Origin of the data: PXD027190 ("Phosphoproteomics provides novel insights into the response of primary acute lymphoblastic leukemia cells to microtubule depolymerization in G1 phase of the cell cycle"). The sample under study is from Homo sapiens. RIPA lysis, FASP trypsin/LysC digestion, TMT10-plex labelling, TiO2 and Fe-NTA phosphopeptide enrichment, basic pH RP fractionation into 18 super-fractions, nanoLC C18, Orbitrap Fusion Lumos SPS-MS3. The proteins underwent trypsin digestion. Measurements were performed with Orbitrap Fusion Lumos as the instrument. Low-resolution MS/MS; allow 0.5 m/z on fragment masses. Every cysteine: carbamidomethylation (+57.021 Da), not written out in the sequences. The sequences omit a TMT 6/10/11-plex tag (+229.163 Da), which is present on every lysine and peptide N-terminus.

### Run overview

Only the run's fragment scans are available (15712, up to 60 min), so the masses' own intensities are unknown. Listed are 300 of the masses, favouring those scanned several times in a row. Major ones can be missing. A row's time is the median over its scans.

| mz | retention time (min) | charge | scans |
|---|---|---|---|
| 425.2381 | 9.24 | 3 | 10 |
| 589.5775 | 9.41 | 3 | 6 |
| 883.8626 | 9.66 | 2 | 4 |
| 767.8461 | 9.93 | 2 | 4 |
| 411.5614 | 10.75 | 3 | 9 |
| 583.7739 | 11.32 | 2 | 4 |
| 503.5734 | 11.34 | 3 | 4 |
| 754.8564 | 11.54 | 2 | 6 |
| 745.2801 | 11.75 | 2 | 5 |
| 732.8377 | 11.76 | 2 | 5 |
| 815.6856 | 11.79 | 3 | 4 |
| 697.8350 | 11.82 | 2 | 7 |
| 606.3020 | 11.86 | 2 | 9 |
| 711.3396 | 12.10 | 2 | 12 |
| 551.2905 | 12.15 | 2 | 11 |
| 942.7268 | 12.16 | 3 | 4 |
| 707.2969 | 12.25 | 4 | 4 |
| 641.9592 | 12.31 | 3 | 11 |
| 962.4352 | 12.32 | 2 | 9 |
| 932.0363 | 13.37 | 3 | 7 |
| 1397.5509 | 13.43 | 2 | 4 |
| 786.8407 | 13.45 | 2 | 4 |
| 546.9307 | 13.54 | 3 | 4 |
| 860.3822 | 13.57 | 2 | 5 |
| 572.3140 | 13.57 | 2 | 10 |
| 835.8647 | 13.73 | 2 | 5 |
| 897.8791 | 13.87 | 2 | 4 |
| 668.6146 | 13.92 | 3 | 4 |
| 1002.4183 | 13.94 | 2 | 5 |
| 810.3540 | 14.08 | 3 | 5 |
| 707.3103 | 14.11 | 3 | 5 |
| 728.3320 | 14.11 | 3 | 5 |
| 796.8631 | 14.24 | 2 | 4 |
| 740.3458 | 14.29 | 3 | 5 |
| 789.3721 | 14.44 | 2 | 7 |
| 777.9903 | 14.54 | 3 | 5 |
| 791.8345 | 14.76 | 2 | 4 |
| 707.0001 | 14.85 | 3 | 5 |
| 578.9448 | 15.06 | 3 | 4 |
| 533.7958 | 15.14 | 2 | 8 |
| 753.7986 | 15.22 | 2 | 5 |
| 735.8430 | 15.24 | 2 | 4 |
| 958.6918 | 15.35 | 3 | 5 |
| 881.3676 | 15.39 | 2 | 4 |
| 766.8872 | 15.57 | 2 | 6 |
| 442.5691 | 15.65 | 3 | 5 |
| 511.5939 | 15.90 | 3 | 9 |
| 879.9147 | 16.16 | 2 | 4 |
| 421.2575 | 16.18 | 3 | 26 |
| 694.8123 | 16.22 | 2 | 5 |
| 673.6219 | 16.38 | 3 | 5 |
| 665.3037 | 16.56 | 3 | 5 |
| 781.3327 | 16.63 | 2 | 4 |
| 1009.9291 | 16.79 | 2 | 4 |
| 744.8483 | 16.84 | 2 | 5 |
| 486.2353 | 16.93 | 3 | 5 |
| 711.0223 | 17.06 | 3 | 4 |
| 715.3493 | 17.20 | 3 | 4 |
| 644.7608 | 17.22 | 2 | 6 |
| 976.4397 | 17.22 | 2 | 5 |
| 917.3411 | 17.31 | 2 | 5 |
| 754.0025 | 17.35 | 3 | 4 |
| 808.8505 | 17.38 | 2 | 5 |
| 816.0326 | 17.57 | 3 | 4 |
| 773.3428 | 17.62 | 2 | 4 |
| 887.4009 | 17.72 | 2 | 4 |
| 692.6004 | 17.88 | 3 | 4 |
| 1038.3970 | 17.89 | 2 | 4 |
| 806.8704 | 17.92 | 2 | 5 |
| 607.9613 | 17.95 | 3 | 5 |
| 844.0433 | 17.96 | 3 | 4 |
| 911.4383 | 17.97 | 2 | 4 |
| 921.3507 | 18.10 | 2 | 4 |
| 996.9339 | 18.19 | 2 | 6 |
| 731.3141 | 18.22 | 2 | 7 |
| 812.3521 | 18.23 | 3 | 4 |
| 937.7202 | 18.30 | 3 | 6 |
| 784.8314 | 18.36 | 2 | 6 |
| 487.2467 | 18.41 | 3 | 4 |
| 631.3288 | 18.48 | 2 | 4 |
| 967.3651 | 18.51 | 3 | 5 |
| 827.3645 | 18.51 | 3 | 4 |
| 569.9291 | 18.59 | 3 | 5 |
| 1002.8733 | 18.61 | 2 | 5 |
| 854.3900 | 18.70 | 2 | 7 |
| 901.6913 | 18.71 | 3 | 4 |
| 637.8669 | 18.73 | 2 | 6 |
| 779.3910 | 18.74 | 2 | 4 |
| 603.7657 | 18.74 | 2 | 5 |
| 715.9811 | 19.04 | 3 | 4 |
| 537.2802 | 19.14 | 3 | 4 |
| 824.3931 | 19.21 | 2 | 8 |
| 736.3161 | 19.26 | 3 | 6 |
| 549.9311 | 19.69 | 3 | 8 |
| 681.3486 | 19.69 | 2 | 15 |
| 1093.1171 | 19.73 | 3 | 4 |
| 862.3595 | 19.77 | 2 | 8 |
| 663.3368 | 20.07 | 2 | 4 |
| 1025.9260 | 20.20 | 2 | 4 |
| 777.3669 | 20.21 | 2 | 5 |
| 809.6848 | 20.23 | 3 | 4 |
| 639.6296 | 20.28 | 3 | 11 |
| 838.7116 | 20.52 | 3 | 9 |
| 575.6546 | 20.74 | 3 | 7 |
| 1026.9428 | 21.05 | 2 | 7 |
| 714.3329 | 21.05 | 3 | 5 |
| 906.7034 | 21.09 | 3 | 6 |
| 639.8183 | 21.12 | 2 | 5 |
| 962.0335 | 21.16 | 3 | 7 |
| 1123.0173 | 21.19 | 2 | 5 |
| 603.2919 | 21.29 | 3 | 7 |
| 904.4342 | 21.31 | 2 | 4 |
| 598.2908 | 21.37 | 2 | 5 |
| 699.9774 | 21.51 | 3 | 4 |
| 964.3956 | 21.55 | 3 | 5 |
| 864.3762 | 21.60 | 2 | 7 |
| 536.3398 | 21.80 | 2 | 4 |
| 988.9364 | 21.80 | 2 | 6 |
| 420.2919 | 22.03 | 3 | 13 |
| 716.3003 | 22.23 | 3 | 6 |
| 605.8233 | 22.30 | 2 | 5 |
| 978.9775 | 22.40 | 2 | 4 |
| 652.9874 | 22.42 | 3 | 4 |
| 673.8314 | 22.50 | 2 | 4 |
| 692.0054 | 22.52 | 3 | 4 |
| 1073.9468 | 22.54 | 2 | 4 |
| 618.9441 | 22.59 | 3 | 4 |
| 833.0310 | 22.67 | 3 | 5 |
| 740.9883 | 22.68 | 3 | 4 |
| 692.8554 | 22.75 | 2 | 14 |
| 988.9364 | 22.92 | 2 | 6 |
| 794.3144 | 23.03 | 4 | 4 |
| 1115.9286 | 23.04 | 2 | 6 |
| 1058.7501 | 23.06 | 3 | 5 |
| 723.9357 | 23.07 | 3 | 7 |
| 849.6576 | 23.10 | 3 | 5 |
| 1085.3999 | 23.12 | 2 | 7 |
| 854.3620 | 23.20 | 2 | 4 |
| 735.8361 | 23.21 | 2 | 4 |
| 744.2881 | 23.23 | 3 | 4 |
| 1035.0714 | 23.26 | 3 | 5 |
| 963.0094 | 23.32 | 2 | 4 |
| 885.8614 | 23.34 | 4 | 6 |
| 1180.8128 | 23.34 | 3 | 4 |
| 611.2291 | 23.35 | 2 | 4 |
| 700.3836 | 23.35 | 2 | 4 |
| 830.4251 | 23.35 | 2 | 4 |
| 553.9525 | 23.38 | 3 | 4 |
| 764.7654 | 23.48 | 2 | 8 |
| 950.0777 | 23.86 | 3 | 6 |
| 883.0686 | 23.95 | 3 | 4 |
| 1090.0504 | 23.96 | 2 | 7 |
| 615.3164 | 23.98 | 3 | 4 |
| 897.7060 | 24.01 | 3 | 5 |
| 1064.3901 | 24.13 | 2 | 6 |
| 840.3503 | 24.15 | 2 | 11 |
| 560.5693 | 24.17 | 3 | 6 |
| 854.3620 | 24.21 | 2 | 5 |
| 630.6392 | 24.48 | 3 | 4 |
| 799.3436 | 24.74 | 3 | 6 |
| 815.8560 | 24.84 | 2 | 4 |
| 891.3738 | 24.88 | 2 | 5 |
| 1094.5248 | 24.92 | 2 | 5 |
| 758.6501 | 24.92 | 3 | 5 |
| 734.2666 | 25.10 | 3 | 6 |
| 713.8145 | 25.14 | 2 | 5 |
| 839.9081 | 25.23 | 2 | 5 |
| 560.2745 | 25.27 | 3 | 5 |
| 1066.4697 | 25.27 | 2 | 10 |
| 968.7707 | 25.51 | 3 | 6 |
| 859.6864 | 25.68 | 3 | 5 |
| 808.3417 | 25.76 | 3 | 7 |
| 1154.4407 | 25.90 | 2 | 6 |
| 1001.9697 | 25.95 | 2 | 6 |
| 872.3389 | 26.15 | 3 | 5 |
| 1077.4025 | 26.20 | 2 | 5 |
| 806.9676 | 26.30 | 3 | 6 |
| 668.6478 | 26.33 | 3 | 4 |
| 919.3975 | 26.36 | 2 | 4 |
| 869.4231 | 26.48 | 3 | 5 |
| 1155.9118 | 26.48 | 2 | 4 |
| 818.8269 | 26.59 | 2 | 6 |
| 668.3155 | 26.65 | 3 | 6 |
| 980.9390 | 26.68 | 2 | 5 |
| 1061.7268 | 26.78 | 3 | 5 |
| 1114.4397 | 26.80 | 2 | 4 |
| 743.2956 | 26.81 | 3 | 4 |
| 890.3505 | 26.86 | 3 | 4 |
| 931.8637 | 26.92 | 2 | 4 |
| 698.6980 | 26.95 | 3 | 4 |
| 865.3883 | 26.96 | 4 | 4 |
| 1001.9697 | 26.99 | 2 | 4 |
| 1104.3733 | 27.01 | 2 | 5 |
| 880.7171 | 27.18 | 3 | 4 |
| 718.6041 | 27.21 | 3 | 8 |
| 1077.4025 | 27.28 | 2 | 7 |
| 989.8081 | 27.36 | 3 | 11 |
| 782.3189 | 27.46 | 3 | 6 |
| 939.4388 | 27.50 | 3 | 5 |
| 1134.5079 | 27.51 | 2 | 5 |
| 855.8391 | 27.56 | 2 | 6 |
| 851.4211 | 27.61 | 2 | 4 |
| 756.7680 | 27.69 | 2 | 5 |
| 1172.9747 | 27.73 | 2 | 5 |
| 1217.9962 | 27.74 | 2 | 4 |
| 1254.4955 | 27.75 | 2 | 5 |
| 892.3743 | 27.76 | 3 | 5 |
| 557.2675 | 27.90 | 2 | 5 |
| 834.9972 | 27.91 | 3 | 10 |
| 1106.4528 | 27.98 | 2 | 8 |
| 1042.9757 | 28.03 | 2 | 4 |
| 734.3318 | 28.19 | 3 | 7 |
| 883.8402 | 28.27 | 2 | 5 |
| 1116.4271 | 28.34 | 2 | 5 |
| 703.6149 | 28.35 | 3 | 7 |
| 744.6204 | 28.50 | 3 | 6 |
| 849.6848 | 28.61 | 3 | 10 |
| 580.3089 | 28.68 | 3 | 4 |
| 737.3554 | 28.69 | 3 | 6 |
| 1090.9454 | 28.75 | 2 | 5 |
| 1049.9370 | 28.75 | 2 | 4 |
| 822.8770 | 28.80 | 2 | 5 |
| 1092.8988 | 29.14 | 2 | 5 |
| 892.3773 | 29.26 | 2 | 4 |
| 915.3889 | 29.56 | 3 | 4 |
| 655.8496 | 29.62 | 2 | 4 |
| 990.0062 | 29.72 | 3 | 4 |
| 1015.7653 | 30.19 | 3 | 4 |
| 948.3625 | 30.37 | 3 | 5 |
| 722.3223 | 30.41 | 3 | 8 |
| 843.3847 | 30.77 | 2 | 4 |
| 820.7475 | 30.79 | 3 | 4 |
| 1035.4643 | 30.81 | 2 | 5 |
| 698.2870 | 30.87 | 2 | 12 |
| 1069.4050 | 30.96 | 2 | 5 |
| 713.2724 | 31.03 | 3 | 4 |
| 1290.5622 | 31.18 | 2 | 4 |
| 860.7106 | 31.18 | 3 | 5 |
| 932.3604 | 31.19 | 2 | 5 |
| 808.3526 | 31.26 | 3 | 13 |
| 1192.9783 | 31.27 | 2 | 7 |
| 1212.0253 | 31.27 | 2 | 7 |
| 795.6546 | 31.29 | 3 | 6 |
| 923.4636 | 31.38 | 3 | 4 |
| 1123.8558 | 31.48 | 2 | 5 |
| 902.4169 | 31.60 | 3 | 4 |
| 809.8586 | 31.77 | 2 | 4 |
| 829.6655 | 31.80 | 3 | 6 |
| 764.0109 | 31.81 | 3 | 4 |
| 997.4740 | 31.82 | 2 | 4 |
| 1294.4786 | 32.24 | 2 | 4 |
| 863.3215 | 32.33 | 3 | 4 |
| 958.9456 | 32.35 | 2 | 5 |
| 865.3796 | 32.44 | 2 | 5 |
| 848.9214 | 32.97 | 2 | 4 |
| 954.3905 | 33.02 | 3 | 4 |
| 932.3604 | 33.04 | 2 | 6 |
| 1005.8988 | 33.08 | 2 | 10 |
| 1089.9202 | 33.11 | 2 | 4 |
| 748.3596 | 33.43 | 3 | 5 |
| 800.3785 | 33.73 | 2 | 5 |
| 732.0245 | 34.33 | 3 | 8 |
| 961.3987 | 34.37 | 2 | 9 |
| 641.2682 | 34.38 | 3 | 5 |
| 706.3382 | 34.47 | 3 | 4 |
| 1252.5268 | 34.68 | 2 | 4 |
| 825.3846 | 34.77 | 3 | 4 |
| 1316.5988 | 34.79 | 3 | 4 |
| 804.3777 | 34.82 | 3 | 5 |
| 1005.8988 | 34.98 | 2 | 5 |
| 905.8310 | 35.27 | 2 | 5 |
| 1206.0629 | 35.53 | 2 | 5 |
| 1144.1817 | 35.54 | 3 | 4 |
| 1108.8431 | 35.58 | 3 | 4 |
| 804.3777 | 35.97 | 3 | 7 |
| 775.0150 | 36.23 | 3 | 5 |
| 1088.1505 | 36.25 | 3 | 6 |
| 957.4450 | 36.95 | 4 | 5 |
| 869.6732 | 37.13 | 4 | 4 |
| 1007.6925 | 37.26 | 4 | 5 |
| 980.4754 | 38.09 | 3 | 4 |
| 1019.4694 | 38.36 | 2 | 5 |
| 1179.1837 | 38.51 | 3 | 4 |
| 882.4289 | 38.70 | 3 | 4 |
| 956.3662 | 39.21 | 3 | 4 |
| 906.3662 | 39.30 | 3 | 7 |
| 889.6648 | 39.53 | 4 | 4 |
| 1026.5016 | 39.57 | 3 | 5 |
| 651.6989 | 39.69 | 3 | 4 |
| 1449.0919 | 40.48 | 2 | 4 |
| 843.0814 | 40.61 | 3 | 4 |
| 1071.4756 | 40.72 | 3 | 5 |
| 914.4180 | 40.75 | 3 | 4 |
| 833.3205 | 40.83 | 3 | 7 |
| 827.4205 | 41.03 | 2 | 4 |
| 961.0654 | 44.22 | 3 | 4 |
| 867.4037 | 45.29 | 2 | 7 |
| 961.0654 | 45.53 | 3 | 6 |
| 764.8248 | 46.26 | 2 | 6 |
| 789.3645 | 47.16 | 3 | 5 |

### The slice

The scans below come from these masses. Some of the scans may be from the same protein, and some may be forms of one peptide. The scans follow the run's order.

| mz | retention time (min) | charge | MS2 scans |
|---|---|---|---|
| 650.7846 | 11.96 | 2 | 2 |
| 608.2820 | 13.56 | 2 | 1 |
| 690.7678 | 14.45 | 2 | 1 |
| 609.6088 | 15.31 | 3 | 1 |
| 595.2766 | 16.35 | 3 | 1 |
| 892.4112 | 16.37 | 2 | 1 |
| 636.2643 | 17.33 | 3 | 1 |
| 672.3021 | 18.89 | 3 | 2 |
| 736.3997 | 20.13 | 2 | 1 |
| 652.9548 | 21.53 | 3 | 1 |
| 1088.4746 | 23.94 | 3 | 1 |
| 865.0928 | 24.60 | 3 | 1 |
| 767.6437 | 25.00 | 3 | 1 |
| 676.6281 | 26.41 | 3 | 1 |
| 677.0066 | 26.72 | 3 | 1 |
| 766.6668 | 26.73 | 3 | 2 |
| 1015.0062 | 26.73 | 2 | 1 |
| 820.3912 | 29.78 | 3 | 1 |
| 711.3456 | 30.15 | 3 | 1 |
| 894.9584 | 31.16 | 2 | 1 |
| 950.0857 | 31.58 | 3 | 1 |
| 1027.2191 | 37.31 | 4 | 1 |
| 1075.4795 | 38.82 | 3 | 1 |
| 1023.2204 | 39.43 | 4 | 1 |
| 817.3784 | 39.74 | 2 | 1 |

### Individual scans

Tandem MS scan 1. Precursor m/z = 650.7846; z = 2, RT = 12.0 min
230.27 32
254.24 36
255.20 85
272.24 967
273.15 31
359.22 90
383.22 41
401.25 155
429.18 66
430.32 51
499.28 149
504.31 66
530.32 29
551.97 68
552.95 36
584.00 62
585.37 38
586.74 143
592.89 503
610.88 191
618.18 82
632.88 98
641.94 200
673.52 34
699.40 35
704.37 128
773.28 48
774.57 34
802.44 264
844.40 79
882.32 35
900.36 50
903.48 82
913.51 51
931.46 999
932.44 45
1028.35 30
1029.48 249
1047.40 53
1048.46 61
Matches:
- EAS(ph)SSEEPR, 0.90
Identified fragments:
254.24,y2-H2O+
255.20,y2-NH3+
272.24,y2+
359.22,b1+
383.22,y3-H2O+
401.25,y3+
430.32,b2+
499.28,b3-H3PO4+
530.32,y4+
641.94,p-H2O++
673.52,b5-H3PO4+
704.37,y6+
773.28,y7-H3PO4+
802.44,b6-H3PO4+
844.40,y8-H3PO4+
882.32,b6-H2O+
900.36,b6+
931.46,b7-H3PO4+
932.44,b7-H3PO4+ M+1
1029.48,b7+

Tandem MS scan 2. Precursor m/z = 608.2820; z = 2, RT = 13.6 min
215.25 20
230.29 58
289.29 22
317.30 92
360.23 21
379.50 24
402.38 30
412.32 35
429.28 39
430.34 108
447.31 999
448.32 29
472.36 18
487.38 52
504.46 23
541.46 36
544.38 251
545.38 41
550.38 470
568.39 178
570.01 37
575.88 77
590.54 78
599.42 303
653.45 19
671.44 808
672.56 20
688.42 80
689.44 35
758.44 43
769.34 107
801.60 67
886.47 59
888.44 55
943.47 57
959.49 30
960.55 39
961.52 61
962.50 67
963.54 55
Matches:
- SIGS(ph)DSQGR, 0.70
- SIGSDS(ph)QGR, 0.25
Identified fragments (top candidate):
289.29,a1+
317.30,b1+
360.23,y3+
402.38,a2+
412.32,b2-H2O+
429.28,y4-H2O+
430.34,b2+
447.31,y4+
448.32,y4+ M+1
487.38,b3+
544.38,y5-H2O+
599.42,p-H2O++
671.44,b5-H3PO4+
672.56,b5-H3PO4+ M+1
688.42,y7-H3PO4+
689.44,y7-H3PO4+ M+1
758.44,b6-H3PO4+
769.34,b5+ or y7-NH3+
801.60,y8-H3PO4+
886.47,b7-H3PO4+
943.47,b8-H3PO4+

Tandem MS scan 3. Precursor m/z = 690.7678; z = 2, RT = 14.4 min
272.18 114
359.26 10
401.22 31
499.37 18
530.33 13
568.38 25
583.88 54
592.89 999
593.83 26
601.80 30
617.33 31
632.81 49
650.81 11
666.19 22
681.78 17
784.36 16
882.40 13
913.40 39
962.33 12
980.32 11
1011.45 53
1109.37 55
Relative to scan 1, the neutral mass is about 79.97 Da heavier. The peaks in common include scan 1's b1+, y2+, y3+ and y4+. Shifted by that mass: that scan's b6+ to 980.32, b7+ to 1109.37.
Matches:
- EAS(ph)S(ph)SEEPR, 0.95
Identified fragments:
272.18,y2+
359.26,b1+
401.22,y3+
499.37,b3-H3PO4+
530.33,y4+
617.33,y5+
666.19,b4-H3PO4+
882.40,b6-H3PO4+
962.33,b6-H2O+
980.32,b6+
1011.45,b7-H3PO4+
1109.37,b7+

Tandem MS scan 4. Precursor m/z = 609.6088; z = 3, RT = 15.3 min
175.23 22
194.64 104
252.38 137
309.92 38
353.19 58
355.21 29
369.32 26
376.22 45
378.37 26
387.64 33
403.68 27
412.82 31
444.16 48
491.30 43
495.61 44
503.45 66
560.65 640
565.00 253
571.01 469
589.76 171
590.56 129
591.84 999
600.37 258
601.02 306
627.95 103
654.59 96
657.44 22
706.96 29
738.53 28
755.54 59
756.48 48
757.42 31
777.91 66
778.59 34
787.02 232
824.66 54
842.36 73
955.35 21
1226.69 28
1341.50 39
Matches:
- SSSYTSIS(ph)SDDGRR, 0.90
- SSSYTSISS(ph)DDGRR, 0.05
Identified fragments (top candidate):
175.23,y1+
194.64,y3++
252.38,y4++
309.92,y5++
491.30,b3+
503.45,y4+
600.37,y5-H2O+
654.59,b4+
706.96,y13-H3PO4++
755.54,b5+
777.91,b13-H3PO4++
824.66,b6-H2O+
842.36,b6+
1226.69,b10-H3PO4+

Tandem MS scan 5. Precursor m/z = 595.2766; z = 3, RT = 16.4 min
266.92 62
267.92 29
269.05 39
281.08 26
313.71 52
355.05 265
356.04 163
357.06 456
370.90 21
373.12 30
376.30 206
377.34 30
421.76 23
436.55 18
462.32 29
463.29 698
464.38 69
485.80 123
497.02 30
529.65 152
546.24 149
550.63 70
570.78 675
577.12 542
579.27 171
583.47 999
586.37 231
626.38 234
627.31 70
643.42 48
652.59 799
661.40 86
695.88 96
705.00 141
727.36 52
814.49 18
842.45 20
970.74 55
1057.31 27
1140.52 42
Matches:
- NS(ph)ESDQSTYSK, 0.55
- NSES(ph)DQSTYSK, 0.45
Identified fragments (top candidate):
313.71,y3++
376.30,y1+
377.34,y1+ M+1
421.76,b5++
463.29,y2+
464.38,y2+ M+1
485.80,b6++
529.65,y7++ or b7++
570.78,b8-H2O++
626.38,y3+
627.31,y3+ M+1
652.59,b9-H2O++
661.40,b9++
695.88,b10-H2O++
705.00,b10++
814.49,y5+
842.45,b5+
1057.31,b7+
1140.52,b8-H2O+

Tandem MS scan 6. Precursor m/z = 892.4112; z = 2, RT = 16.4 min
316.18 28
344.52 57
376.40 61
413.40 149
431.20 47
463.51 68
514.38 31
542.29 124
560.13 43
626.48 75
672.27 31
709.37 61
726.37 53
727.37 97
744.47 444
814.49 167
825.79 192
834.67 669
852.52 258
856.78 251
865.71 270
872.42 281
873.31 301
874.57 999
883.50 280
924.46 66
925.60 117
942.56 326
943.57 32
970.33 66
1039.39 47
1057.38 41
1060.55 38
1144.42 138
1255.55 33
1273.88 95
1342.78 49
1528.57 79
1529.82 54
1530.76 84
Matches:
- NSES(ph)DQSTYSK, 0.50
- NS(ph)ESDQSTYSK, 0.45
Identified fragments (top candidate):
316.18,a1+
344.52,b1+
376.40,y1+
413.40,b2-H2O+
431.20,b2+
463.51,y2+
542.29,b3-H2O+
560.13,b3+
626.48,y3+
727.37,b4+ or y4+
744.47,b5-H3PO4+
814.49,y5+
872.42,b6-H3PO4+
883.50,p-H2O++
924.46,y6-H2O+
925.60,y6-NH3+
942.56,y6+
943.57,y6+ M+1
970.33,b6+
1057.38,b7+
1060.55,b8-H3PO4+
1255.55,y9-H3PO4+
1342.78,y10-H3PO4+

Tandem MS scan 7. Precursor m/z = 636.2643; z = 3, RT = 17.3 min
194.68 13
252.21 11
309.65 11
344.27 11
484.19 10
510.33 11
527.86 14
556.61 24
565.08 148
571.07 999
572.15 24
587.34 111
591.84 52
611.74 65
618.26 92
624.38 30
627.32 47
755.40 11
Matches:
- SSSYTSIS(ph)S(ph)DDGRR, 0.50
- SSSYTS(ph)ISS(ph)DDGRR, 0.20
- anything else, 0.30
Identified fragments (top candidate):
618.26,y5+
627.32,y10++
755.40,b5+

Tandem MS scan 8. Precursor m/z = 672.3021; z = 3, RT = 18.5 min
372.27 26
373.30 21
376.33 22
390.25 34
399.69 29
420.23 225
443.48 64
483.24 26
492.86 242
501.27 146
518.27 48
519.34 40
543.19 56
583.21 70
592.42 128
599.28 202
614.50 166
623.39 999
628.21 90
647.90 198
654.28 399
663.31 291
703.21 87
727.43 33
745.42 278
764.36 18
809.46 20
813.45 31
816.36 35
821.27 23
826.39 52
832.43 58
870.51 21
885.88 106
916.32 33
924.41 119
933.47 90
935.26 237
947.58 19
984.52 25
Matches:
- GQGSVSAS(ph)VTEGQQNEQ, 0.85
- GQGSVS(ph)ASVTEGQQNEQ, 0.05
Identified fragments (top candidate):
372.27,y3-H2O+
390.25,y3+
443.48,b8-H3PO4++
483.24,b8-H2O++
501.27,y4-NH3+
518.27,y4+
592.42,b10++
628.21,y5-H2O+
647.90,b11-H2O++
703.21,y6+
727.43,b6-H2O+
745.42,b6+
813.45,b14++
832.43,y7+
870.51,b15++
885.88,b16-H3PO4++
933.47,y8+
935.26,b16++
984.52,b9-H3PO4+

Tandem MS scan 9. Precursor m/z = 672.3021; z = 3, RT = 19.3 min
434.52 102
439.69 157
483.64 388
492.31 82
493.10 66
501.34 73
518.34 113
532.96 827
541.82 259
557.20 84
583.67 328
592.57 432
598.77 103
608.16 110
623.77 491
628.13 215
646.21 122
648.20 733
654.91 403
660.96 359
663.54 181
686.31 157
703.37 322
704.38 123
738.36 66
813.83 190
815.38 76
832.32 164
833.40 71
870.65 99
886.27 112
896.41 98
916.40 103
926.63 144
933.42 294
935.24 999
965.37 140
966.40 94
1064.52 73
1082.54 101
Same precursor as scan 8. A modification may sit on another residue here, which would move the fragments between the two sites. The peaks in common include that scan's b10++, b14++, b15++, b16++, y4+, y6+, y7+ and y8+.
Matches:
- GQGS(ph)VSASVTEGQQNEQ, 0.65
- GQGSVS(ph)ASVTEGQQNEQ, 0.20
Identified fragments (top candidate):
492.31,b8++
501.34,y4-NH3+
518.34,y4+
532.96,b9-H2O++
541.82,b9++
592.57,b10++
608.16,b11-H3PO4++
646.21,y5+
686.31,y6-NH3+
703.37,y6+
704.38,y6+ M+1
738.36,b5+
813.83,b14++
815.38,y7-NH3+
832.32,y7+
833.40,y7+ M+1
870.65,b15++
886.27,b16-H3PO4++
896.41,b7+
916.40,y8-NH3+
933.42,y8+
935.24,b16++
1064.52,b9-H2O+
1082.54,b9+

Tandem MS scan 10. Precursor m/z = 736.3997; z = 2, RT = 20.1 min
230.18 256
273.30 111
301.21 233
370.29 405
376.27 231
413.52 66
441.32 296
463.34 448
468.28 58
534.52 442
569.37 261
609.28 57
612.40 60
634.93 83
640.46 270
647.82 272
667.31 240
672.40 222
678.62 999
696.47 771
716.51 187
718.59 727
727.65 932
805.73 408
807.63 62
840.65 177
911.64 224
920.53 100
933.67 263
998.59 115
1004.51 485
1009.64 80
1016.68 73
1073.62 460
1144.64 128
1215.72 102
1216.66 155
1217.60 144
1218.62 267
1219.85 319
Matches:
- AS(ph)AQASLASK, 0.99
Identified fragments:
273.30,a1+
301.21,b1+
370.29,b2-H3PO4+
376.27,y1+
441.32,b3-H3PO4+
463.34,y2+
468.28,b2+
534.52,y3+
569.37,b4-H3PO4+
640.46,b5-H3PO4+
667.31,b4+
716.51,y5-H2O+
727.65,p-H2O++
805.73,y6+
807.63,b6-H2O+
840.65,b7-H3PO4+
911.64,b8-H3PO4+
920.53,b7-H2O+
933.67,y7+
998.59,b9-H3PO4+
1004.51,y8+
1009.64,b8+
1073.62,y9-H3PO4+

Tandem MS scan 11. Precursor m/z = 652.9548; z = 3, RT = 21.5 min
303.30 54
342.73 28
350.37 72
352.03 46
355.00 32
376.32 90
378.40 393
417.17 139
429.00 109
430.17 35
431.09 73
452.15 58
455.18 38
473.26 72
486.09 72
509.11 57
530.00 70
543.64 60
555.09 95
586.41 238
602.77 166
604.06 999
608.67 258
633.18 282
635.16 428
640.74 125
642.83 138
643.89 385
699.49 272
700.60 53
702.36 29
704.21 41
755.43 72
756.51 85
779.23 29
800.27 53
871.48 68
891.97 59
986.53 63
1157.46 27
Matches:
- NELLGDDGNS(ph)SENQR, 0.85
- NELLGDDGNSS(ph)ENQR, 0.10
Identified fragments (top candidate):
303.30,y2+
417.17,y3+
455.18,b2-H2O+
473.26,b2+
486.09,y8++
543.64,y9++
586.41,b3+
633.18,y5+
699.49,b4+
700.60,b4+ M+1
702.36,y6-H3PO4+
756.51,b5+
800.27,y6+
871.48,b6+
891.97,b14++
986.53,b7+
1157.46,b9+

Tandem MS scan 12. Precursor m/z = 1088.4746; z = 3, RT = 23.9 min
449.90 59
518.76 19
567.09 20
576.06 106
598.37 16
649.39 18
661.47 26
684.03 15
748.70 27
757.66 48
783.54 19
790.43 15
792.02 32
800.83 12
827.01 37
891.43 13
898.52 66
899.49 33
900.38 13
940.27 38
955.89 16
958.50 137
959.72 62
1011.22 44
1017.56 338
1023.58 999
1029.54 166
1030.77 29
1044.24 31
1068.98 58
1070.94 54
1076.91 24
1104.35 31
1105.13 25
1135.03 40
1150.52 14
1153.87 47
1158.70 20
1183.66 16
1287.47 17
Matches:
- RVIGQDHDFS(ph)ESS(ph)EEEAPAEASSGALR, 0.35
- RVIGQDHDFSES(ph)S(ph)EEEAPAEASSGALR, 0.30
- RVIGQDHDFS(ph)ES(ph)SEEEAPAEASSGALR, 0.30
Identified fragments (top candidate):
449.90,b6++
576.06,b8++
661.47,y7+
748.70,b11-H3PO4++
792.02,b12-H3PO4++
827.01,y16-H2O++
898.52,b6+
899.49,b6+ M+1
940.27,b14-H3PO4++
958.50,y10+
1017.56,b7-H2O+
1029.54,y11+
1068.98,b16-H3PO4++
1104.35,b17-H3PO4++

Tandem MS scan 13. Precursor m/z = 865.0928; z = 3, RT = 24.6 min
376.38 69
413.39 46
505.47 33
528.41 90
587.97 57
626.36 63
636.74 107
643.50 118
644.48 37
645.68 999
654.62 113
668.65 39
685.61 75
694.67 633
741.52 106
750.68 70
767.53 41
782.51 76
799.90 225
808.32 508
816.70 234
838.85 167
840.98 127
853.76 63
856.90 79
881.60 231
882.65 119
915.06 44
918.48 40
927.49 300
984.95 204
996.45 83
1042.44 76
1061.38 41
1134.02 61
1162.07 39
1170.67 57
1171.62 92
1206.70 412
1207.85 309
Matches:
- GGS(ph)DDSSKDPIDVNYEK, 0.98
Identified fragments:
376.38,y1+
413.39,b3-H3PO4+
505.47,y2+
528.41,b4-H3PO4+
587.97,b8-H3PO4++
626.36,b4+
636.74,b8++
643.50,b5-H3PO4+
644.48,b5-H3PO4+ M+1
645.68,b9-H3PO4++
694.67,b9++
741.52,b5+
750.68,b11-H3PO4++
782.51,y4+
808.32,b12-H3PO4++
856.90,b12++
881.60,y5+
882.65,y5+ M+1
927.49,y12++
984.95,y13++
996.45,y6+ or b15-H3PO4++
1206.70,y8+
1207.85,y8+ M+1

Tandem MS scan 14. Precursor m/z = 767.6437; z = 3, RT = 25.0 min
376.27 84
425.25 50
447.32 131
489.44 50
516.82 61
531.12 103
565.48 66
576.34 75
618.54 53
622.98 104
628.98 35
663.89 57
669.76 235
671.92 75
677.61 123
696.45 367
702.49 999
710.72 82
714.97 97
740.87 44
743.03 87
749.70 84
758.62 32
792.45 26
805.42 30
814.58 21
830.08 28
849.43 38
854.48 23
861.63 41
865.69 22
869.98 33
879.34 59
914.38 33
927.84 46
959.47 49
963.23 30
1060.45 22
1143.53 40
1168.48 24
Matches: not identified

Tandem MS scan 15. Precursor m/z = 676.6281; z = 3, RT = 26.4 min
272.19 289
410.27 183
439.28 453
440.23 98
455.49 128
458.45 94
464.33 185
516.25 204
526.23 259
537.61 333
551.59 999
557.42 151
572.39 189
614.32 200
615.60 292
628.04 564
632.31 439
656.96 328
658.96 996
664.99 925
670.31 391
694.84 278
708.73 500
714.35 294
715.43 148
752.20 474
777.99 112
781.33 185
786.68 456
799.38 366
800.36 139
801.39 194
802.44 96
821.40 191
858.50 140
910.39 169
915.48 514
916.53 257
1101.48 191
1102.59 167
Matches:
- SSFYSGGWQEGSSS(ph)PR, 0.75
- SSFYSGGWQEGSS(ph)SPR, 0.20
Identified fragments (top candidate):
272.19,y2+
439.28,y3+
440.23,y3+ M+1
458.45,b7++
464.33,y8++
526.23,y4+
551.59,b8++
557.42,y9++
572.39,y6-H3PO4+
614.32,y11++
615.60,b9++
670.31,y6+
708.73,b11++
714.35,b4+
715.43,b4+ M+1
752.20,b12++
781.33,y7-H2O+
799.38,y7+
800.36,y7+ M+1
801.39,b5+
802.44,b5+ M+1
858.50,b6+
910.39,y8-NH3+
915.48,b7+
916.53,b7+ M+1
1101.48,b8+
1102.59,b8+ M+1

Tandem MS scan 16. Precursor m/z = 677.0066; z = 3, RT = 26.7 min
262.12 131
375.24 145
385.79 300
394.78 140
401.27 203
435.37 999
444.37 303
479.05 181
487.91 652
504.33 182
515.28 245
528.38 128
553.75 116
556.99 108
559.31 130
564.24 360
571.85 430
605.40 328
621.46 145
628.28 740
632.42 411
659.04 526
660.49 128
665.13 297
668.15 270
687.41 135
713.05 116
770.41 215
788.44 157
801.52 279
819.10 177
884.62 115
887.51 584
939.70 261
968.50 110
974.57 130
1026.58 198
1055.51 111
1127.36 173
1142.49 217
Matches:
- DTLQTVSSS(ph)PVTEISR, 0.98
Identified fragments:
262.12,y2+
375.24,y3+
394.78,b5++
401.27,y7++
444.37,b6++
487.91,b7++
504.33,y4+
528.38,y9++
559.31,b3+
571.85,y10++
605.40,y5+
621.46,y11++
687.41,b4+ or y6-NH3+
713.05,b11++
770.41,b5-H2O+
788.44,b5+
801.52,y7+
819.10,b13-H2O++
884.62,b14++
887.51,b6+
968.50,y8+
974.57,b7+
1055.51,y9+
1142.49,y10+

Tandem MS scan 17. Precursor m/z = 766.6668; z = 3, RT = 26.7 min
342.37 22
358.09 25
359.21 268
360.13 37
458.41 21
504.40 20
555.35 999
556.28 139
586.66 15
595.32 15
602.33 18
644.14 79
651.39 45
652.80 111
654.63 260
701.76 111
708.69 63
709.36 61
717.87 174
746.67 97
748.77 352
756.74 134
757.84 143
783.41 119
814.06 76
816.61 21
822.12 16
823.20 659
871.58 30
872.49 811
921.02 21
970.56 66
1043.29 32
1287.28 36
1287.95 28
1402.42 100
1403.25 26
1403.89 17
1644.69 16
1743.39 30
Matches:
- GDSES(ph)EEDEDLEVPVPSR, 0.55
- GDS(ph)ESEEDEDLEVPVPSR, 0.45
Identified fragments (top candidate):
359.21,y3+
360.13,y3+ M+1
458.41,y4+
555.35,y5+
556.28,y5+ M+1
644.14,b9++
652.80,b10-H3PO4++
654.63,y6+
701.76,b10++
709.36,b11-H3PO4++
757.84,y13++
783.41,y7+
814.06,b12-H2O++
823.20,b12++ or b13-H3PO4++
872.49,b13++
921.02,b14++
1043.29,b7+
1287.28,b9+
1402.42,b10+
1403.25,b10+ M+1
1644.69,b12+

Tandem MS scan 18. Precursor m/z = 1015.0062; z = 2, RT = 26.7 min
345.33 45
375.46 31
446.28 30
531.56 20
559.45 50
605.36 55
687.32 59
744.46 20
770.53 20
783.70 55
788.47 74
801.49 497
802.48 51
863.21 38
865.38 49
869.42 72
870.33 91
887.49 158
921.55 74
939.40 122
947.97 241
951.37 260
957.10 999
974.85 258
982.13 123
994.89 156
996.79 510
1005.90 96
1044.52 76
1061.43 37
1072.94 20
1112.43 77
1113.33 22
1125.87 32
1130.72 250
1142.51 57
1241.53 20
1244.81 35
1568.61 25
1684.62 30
The same neutral mass as scan 16, at another charge and at about the same time. Recurring here: scan 16's b3+, b5+, b6+, y3+, y5+, y7+ and y10+.
Matches:
- DTLQTVSSS(ph)PVTEISR, 0.98
Identified fragments:
345.33,b1+
375.46,y3+
446.28,b2+
559.45,b3+
605.36,y5+
770.53,b5-H2O+
788.47,b5+
801.49,y7+
802.48,y7+ M+1
869.42,b6-H2O+
870.33,y8-H3PO4+ or b6-NH3+
887.49,b6+
951.37,y8-NH3+
1005.90,p-H2O++
1130.72,b9-H3PO4+
1142.51,y10+
1241.53,y11+
1244.81,y12-H3PO4+

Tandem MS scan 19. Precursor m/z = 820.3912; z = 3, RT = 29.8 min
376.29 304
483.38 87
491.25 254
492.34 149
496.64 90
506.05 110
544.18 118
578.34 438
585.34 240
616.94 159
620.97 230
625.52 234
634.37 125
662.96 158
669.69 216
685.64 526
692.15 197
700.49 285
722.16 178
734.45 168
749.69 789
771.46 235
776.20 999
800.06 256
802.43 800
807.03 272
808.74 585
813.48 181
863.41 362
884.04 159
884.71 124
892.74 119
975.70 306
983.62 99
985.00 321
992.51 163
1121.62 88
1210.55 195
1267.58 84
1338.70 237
Matches:
- LEEVLS(ph)TEGAEENGNSDK, 0.90
- LEEVLST(ph)EGAEENGNSDK, 0.10
Identified fragments (top candidate):
376.29,y1+
491.25,y2+
578.34,y3+
585.34,b9-H3PO4++
620.97,b10-H3PO4++
625.52,y10++ or b9-H2O++
634.37,b9++
669.69,b10++
685.64,b11-H3PO4++
700.49,b4+
734.45,b11++
807.03,b13-H3PO4++
813.48,b5+
863.41,y6+
884.71,b14++
892.74,b15-H3PO4++
983.62,b7-H3PO4+
985.00,b16++
992.51,y7+
1121.62,y8+
1210.55,b8+
1267.58,b9+
1338.70,b10+

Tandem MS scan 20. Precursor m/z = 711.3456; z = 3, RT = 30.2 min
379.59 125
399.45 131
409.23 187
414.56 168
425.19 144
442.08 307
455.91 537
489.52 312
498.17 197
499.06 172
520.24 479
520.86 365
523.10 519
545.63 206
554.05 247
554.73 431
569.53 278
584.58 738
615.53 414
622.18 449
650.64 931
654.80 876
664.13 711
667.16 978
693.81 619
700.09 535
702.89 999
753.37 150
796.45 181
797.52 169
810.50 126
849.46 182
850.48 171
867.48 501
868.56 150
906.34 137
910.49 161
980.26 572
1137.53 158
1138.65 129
Matches:
- SGLQLS(ph)LEQGTGENSFR, 0.95
Identified fragments:
399.45,b6-H3PO4++
409.23,y3+
425.19,y8-H2O++
498.17,y9++
523.10,y4+
569.53,b8++
584.58,b9-H3PO4++
615.53,b4+
702.89,y12++
796.45,b13-H2O++
810.50,y7+
849.46,y8-H2O+
867.48,y8+
868.56,y8+ M+1
906.34,b15++
910.49,b7-H3PO4+
1137.53,b8+
1138.65,b8+ M+1

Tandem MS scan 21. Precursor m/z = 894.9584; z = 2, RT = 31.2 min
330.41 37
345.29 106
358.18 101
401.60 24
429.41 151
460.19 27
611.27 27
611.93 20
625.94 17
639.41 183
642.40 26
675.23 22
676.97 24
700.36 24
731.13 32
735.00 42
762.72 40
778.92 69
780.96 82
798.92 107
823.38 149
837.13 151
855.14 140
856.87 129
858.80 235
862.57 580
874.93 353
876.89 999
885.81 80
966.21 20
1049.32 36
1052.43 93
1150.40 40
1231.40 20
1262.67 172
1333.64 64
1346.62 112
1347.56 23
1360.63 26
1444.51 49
Matches:
- QAPLPSPES(ph)LDLGR, 0.98
Identified fragments:
345.29,y3+
358.18,b1+
429.41,b2+
460.19,y4+
611.27,a4+
639.41,b4+
642.40,y6-H3PO4+
823.38,b6+
885.81,p-H2O++
966.21,y8+
1049.32,b8+
1052.43,y10-H3PO4+
1150.40,y10+
1231.40,b10-H3PO4+
1262.67,y12-H3PO4+
1333.64,y13-H3PO4+
1346.62,b11-H3PO4+
1347.56,b11-H3PO4+ M+1
1360.63,y12+
1444.51,b11+

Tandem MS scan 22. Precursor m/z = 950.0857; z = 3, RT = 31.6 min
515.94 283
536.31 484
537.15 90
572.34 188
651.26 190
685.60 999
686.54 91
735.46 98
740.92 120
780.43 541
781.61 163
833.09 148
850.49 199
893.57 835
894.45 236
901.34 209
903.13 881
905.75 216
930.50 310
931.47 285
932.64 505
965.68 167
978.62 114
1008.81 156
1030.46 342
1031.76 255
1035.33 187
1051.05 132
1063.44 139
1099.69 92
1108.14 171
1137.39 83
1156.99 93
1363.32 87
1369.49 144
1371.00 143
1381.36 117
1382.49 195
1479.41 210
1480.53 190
Matches:
- GYTS(ph)DDDTWEPEIHLEDCK, 0.65
- GYT(ph)SDDDTWEPEIHLEDCK, 0.35
Identified fragments (top candidate):
515.94,y6++
536.31,y2+
537.15,y2+ M+1
572.34,y7++
651.26,y3+
685.60,y9++
735.46,b5-H3PO4+
780.43,y4+
781.61,y4+ M+1
850.49,b6-H3PO4+
893.57,y5+ or y12++
978.62,b14++
1008.81,y14++
1030.46,y6+
1035.33,b15++ or a7+
1063.44,b7+
1099.69,b16++
1108.14,b17-H3PO4++
1156.99,b17++
1369.49,y9+
1479.41,b10+
1480.53,b10+ M+1

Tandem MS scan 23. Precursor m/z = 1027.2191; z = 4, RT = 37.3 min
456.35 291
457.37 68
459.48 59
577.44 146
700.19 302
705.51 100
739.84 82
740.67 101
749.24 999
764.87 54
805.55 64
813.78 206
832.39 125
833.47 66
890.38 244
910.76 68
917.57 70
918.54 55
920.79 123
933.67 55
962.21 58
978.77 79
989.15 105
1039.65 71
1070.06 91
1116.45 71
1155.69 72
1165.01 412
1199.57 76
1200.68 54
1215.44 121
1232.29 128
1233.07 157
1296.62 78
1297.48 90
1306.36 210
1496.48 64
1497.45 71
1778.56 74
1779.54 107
Matches:
- LIPLDEECSM(ox)DETPYVETLEPGGSGGS(ph)PDGAGGSK, 0.70
- LIPLDEECSM(ox)DETPYVETLEPGGS(ph)GGSPDGAGGSK, 0.15
- anything else, 0.15
Identified fragments (top candidate):
456.35,b2+
457.37,b2+ M+1
459.48,y8++
577.44,y4+
700.19,y15-H3PO4++ or y14++
705.51,y6+
749.24,y15++
813.78,y16++
910.76,b6+
917.57,y8+
920.79,y18++
1039.65,b7+
1116.45,y21++
1155.69,y22-H2O++
1165.01,y22++
1199.57,b8+
1200.68,b8+ M+1
1215.44,y23++
1232.29,b19-H2O++
1296.62,b20-H2O++
1496.48,y15+
1497.45,y15+ M+1

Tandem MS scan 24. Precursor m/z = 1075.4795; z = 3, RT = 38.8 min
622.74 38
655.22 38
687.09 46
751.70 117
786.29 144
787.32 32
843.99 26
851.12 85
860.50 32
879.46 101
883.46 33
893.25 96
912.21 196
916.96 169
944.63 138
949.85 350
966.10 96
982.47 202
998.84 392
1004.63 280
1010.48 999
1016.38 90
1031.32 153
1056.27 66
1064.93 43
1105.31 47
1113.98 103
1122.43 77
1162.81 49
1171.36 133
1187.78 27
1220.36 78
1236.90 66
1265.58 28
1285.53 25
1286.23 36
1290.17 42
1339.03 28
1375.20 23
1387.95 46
Matches:
- VEAKKEES(ph)EES(ph)DDDMGFGLFD, 0.90
Identified fragments:
655.22,y6+
687.09,b6++
751.70,b7++
786.29,y7+
787.32,y7+ M+1
883.46,y8-H2O+
944.63,b18+++
949.85,b19-H3PO4+++
966.10,y20+++
982.47,b19+++ or y16-H2O++
998.84,b11-H3PO4++ or b20-H3PO4+++
1016.38,y9+
1031.32,b20+++
1056.27,b12-H3PO4++
1105.31,b12++
1113.98,b13-H3PO4++
1162.81,b13++
1171.36,b14-H3PO4++
1220.36,b14++
1236.90,b15-H3PO4++
1265.58,b16-H3PO4++
1285.53,b15++
1375.20,y19-H2O++
1387.95,b17++

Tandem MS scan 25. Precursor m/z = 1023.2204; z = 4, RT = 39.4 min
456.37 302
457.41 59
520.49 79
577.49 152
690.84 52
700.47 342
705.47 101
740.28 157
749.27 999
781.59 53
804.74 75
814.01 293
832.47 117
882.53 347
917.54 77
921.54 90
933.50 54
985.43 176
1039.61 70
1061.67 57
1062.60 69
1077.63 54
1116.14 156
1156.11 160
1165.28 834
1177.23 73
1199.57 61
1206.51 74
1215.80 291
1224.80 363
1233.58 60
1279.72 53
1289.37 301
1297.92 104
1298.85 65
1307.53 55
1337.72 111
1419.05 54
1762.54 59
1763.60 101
Matches:
- LIPLDEECSMDETPYVETLEPGGSGGS(ph)PDGAGGSK, 0.75
- LIPLDEECSMDETPYVETLEPGGS(ph)GGSPDGAGGSK, 0.10
- anything else, 0.15
Identified fragments (top candidate):
456.37,b2+
457.41,b2+ M+1
577.49,y4+
700.47,y14++
705.47,y6+
749.27,y15++
781.59,b5+
917.54,y8+
985.43,y19++ or y20-H3PO4++
1039.61,b7+
1061.67,b16++
1116.14,y21++
1199.57,b8+
1279.72,y24++
1297.92,b20++

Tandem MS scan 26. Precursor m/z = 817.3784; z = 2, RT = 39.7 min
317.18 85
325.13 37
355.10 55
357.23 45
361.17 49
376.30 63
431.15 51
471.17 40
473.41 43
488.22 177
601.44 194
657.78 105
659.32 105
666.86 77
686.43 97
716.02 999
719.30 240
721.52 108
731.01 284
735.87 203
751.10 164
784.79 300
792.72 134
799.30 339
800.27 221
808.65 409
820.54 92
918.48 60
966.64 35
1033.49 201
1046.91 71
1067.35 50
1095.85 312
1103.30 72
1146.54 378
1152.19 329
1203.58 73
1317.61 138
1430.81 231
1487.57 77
Matches:
- MFGS(ph)SVDLGNLGQ, 0.70
- MFGSS(ph)VDLGNLGQ, 0.30
Identified fragments (top candidate):
317.18,y3+
361.17,b1+
431.15,y4+
471.17,y5-NH3+
488.22,y5+
601.44,y6+
716.02,y7+
721.52,b5-H3PO4+
808.65,p-H2O++
820.54,b6-H3PO4+
918.48,b6+
1033.49,b7+
1146.54,b8+
1203.58,b9+
1317.61,b10+
1430.81,b11+
1487.57,b12+

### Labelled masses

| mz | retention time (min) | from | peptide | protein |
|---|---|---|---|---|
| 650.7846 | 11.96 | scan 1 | EAS(ph)SSEEPR | NKTR |
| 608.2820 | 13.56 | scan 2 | SIGS(ph)DSQGR (site uncertain) | PCM1 |
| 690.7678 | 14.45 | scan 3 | EAS(ph)S(ph)SEEPR | NKTR |
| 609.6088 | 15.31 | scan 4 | SSSYTSIS(ph)SDDGRR (site uncertain) | NKTR |
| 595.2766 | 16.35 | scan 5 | NS(ph)ESDQSTYSK (site uncertain) | NKTR |
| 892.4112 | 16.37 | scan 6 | NSES(ph)DQSTYSK (site uncertain) | NKTR |
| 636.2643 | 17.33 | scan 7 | SSSYTSIS(ph)S(ph)DDGRR (uncertain) | NKTR, if the peptide is right |
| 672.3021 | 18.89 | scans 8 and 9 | GQGSVSAS(ph)VTEGQQNEQ (site uncertain) | SEC13 |
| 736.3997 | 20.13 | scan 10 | AS(ph)AQASLASK | PCM1 |
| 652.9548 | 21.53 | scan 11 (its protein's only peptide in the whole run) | NELLGDDGNS(ph)SENQR (site uncertain) | VTI1A (rests on one peptide) |
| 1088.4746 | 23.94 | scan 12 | RVIGQDHDFS(ph)ESS(ph)EEEAPAEASSGALR (site uncertain) | SP100 (or a close relative) |
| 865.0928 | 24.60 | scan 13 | GGS(ph)DDSSKDPIDVNYEK | PARP1 |
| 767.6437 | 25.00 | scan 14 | not assigned | - |
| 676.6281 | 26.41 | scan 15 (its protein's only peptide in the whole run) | SSFYSGGWQEGSSS(ph)PR (site uncertain) | ZBTB8A (rests on one peptide) |
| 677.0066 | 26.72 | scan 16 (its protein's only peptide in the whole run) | DTLQTVSSS(ph)PVTEISR | LRIF1 (rests on one peptide) |
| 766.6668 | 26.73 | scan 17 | GDSES(ph)EEDEDLEVPVPSR (site uncertain) | PRKAR2A |
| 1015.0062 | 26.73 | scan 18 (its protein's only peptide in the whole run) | DTLQTVSSS(ph)PVTEISR | LRIF1 (rests on one peptide) |
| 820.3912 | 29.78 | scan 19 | LEEVLS(ph)TEGAEENGNSDK (site uncertain) | PPM1G |
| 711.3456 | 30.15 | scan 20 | SGLQLS(ph)LEQGTGENSFR | SP100 (or a close relative) |
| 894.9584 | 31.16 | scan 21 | QAPLPSPES(ph)LDLGR | NFATC3 |
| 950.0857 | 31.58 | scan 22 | GYTS(ph)DDDTWEPEIHLEDCK (site uncertain) | MPHOSPH8 |
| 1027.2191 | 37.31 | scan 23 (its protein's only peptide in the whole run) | LIPLDEECSM(ox)DETPYVETLEPGGSGGS(ph)PDGAGGSK (site uncertain) | PPP1R10 (rests on one peptide) |
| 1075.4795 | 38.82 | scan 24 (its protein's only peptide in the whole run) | VEAKKEES(ph)EES(ph)DDDMGFGLFD | RPLP1 (rests on one peptide) |
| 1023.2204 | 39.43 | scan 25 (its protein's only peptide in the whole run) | LIPLDEECSMDETPYVETLEPGGSGGS(ph)PDGAGGSK (site uncertain) | PPP1R10 (rests on one peptide) |
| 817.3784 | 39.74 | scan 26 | MFGS(ph)SVDLGNLGQ (site uncertain) | PRKAR2A |

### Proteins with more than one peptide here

- Scans 1, 3, 4, 5 and 6: 3 peptides of NK-tumor recognition protein (NKTR, P30414). These scans cover residues 241-249, 670-680 and 741-754 of its 1462 residues. Scan 7 may belong here too.
- Scans 2 and 10: 2 peptides of Pericentriolar material 1 protein (PCM1, Q15154). These scans cover residues 116-124 and 1282-1291 of its 2024 residues.
- Scans 12 and 20: 2 peptides of Isoform 6 of Nuclear autoantigen Sp-100 (SP100, P23497-6). These scans cover residues 141-157 and 373-399 of its 452 residues. Each could also come from a close relative.
- Scans 17 and 26: 2 peptides of cAMP-dependent protein kinase type II-alpha regulatory subunit (PRKAR2A, P13861). These scans cover residues 76-93 and 392-404 of its 404 residues.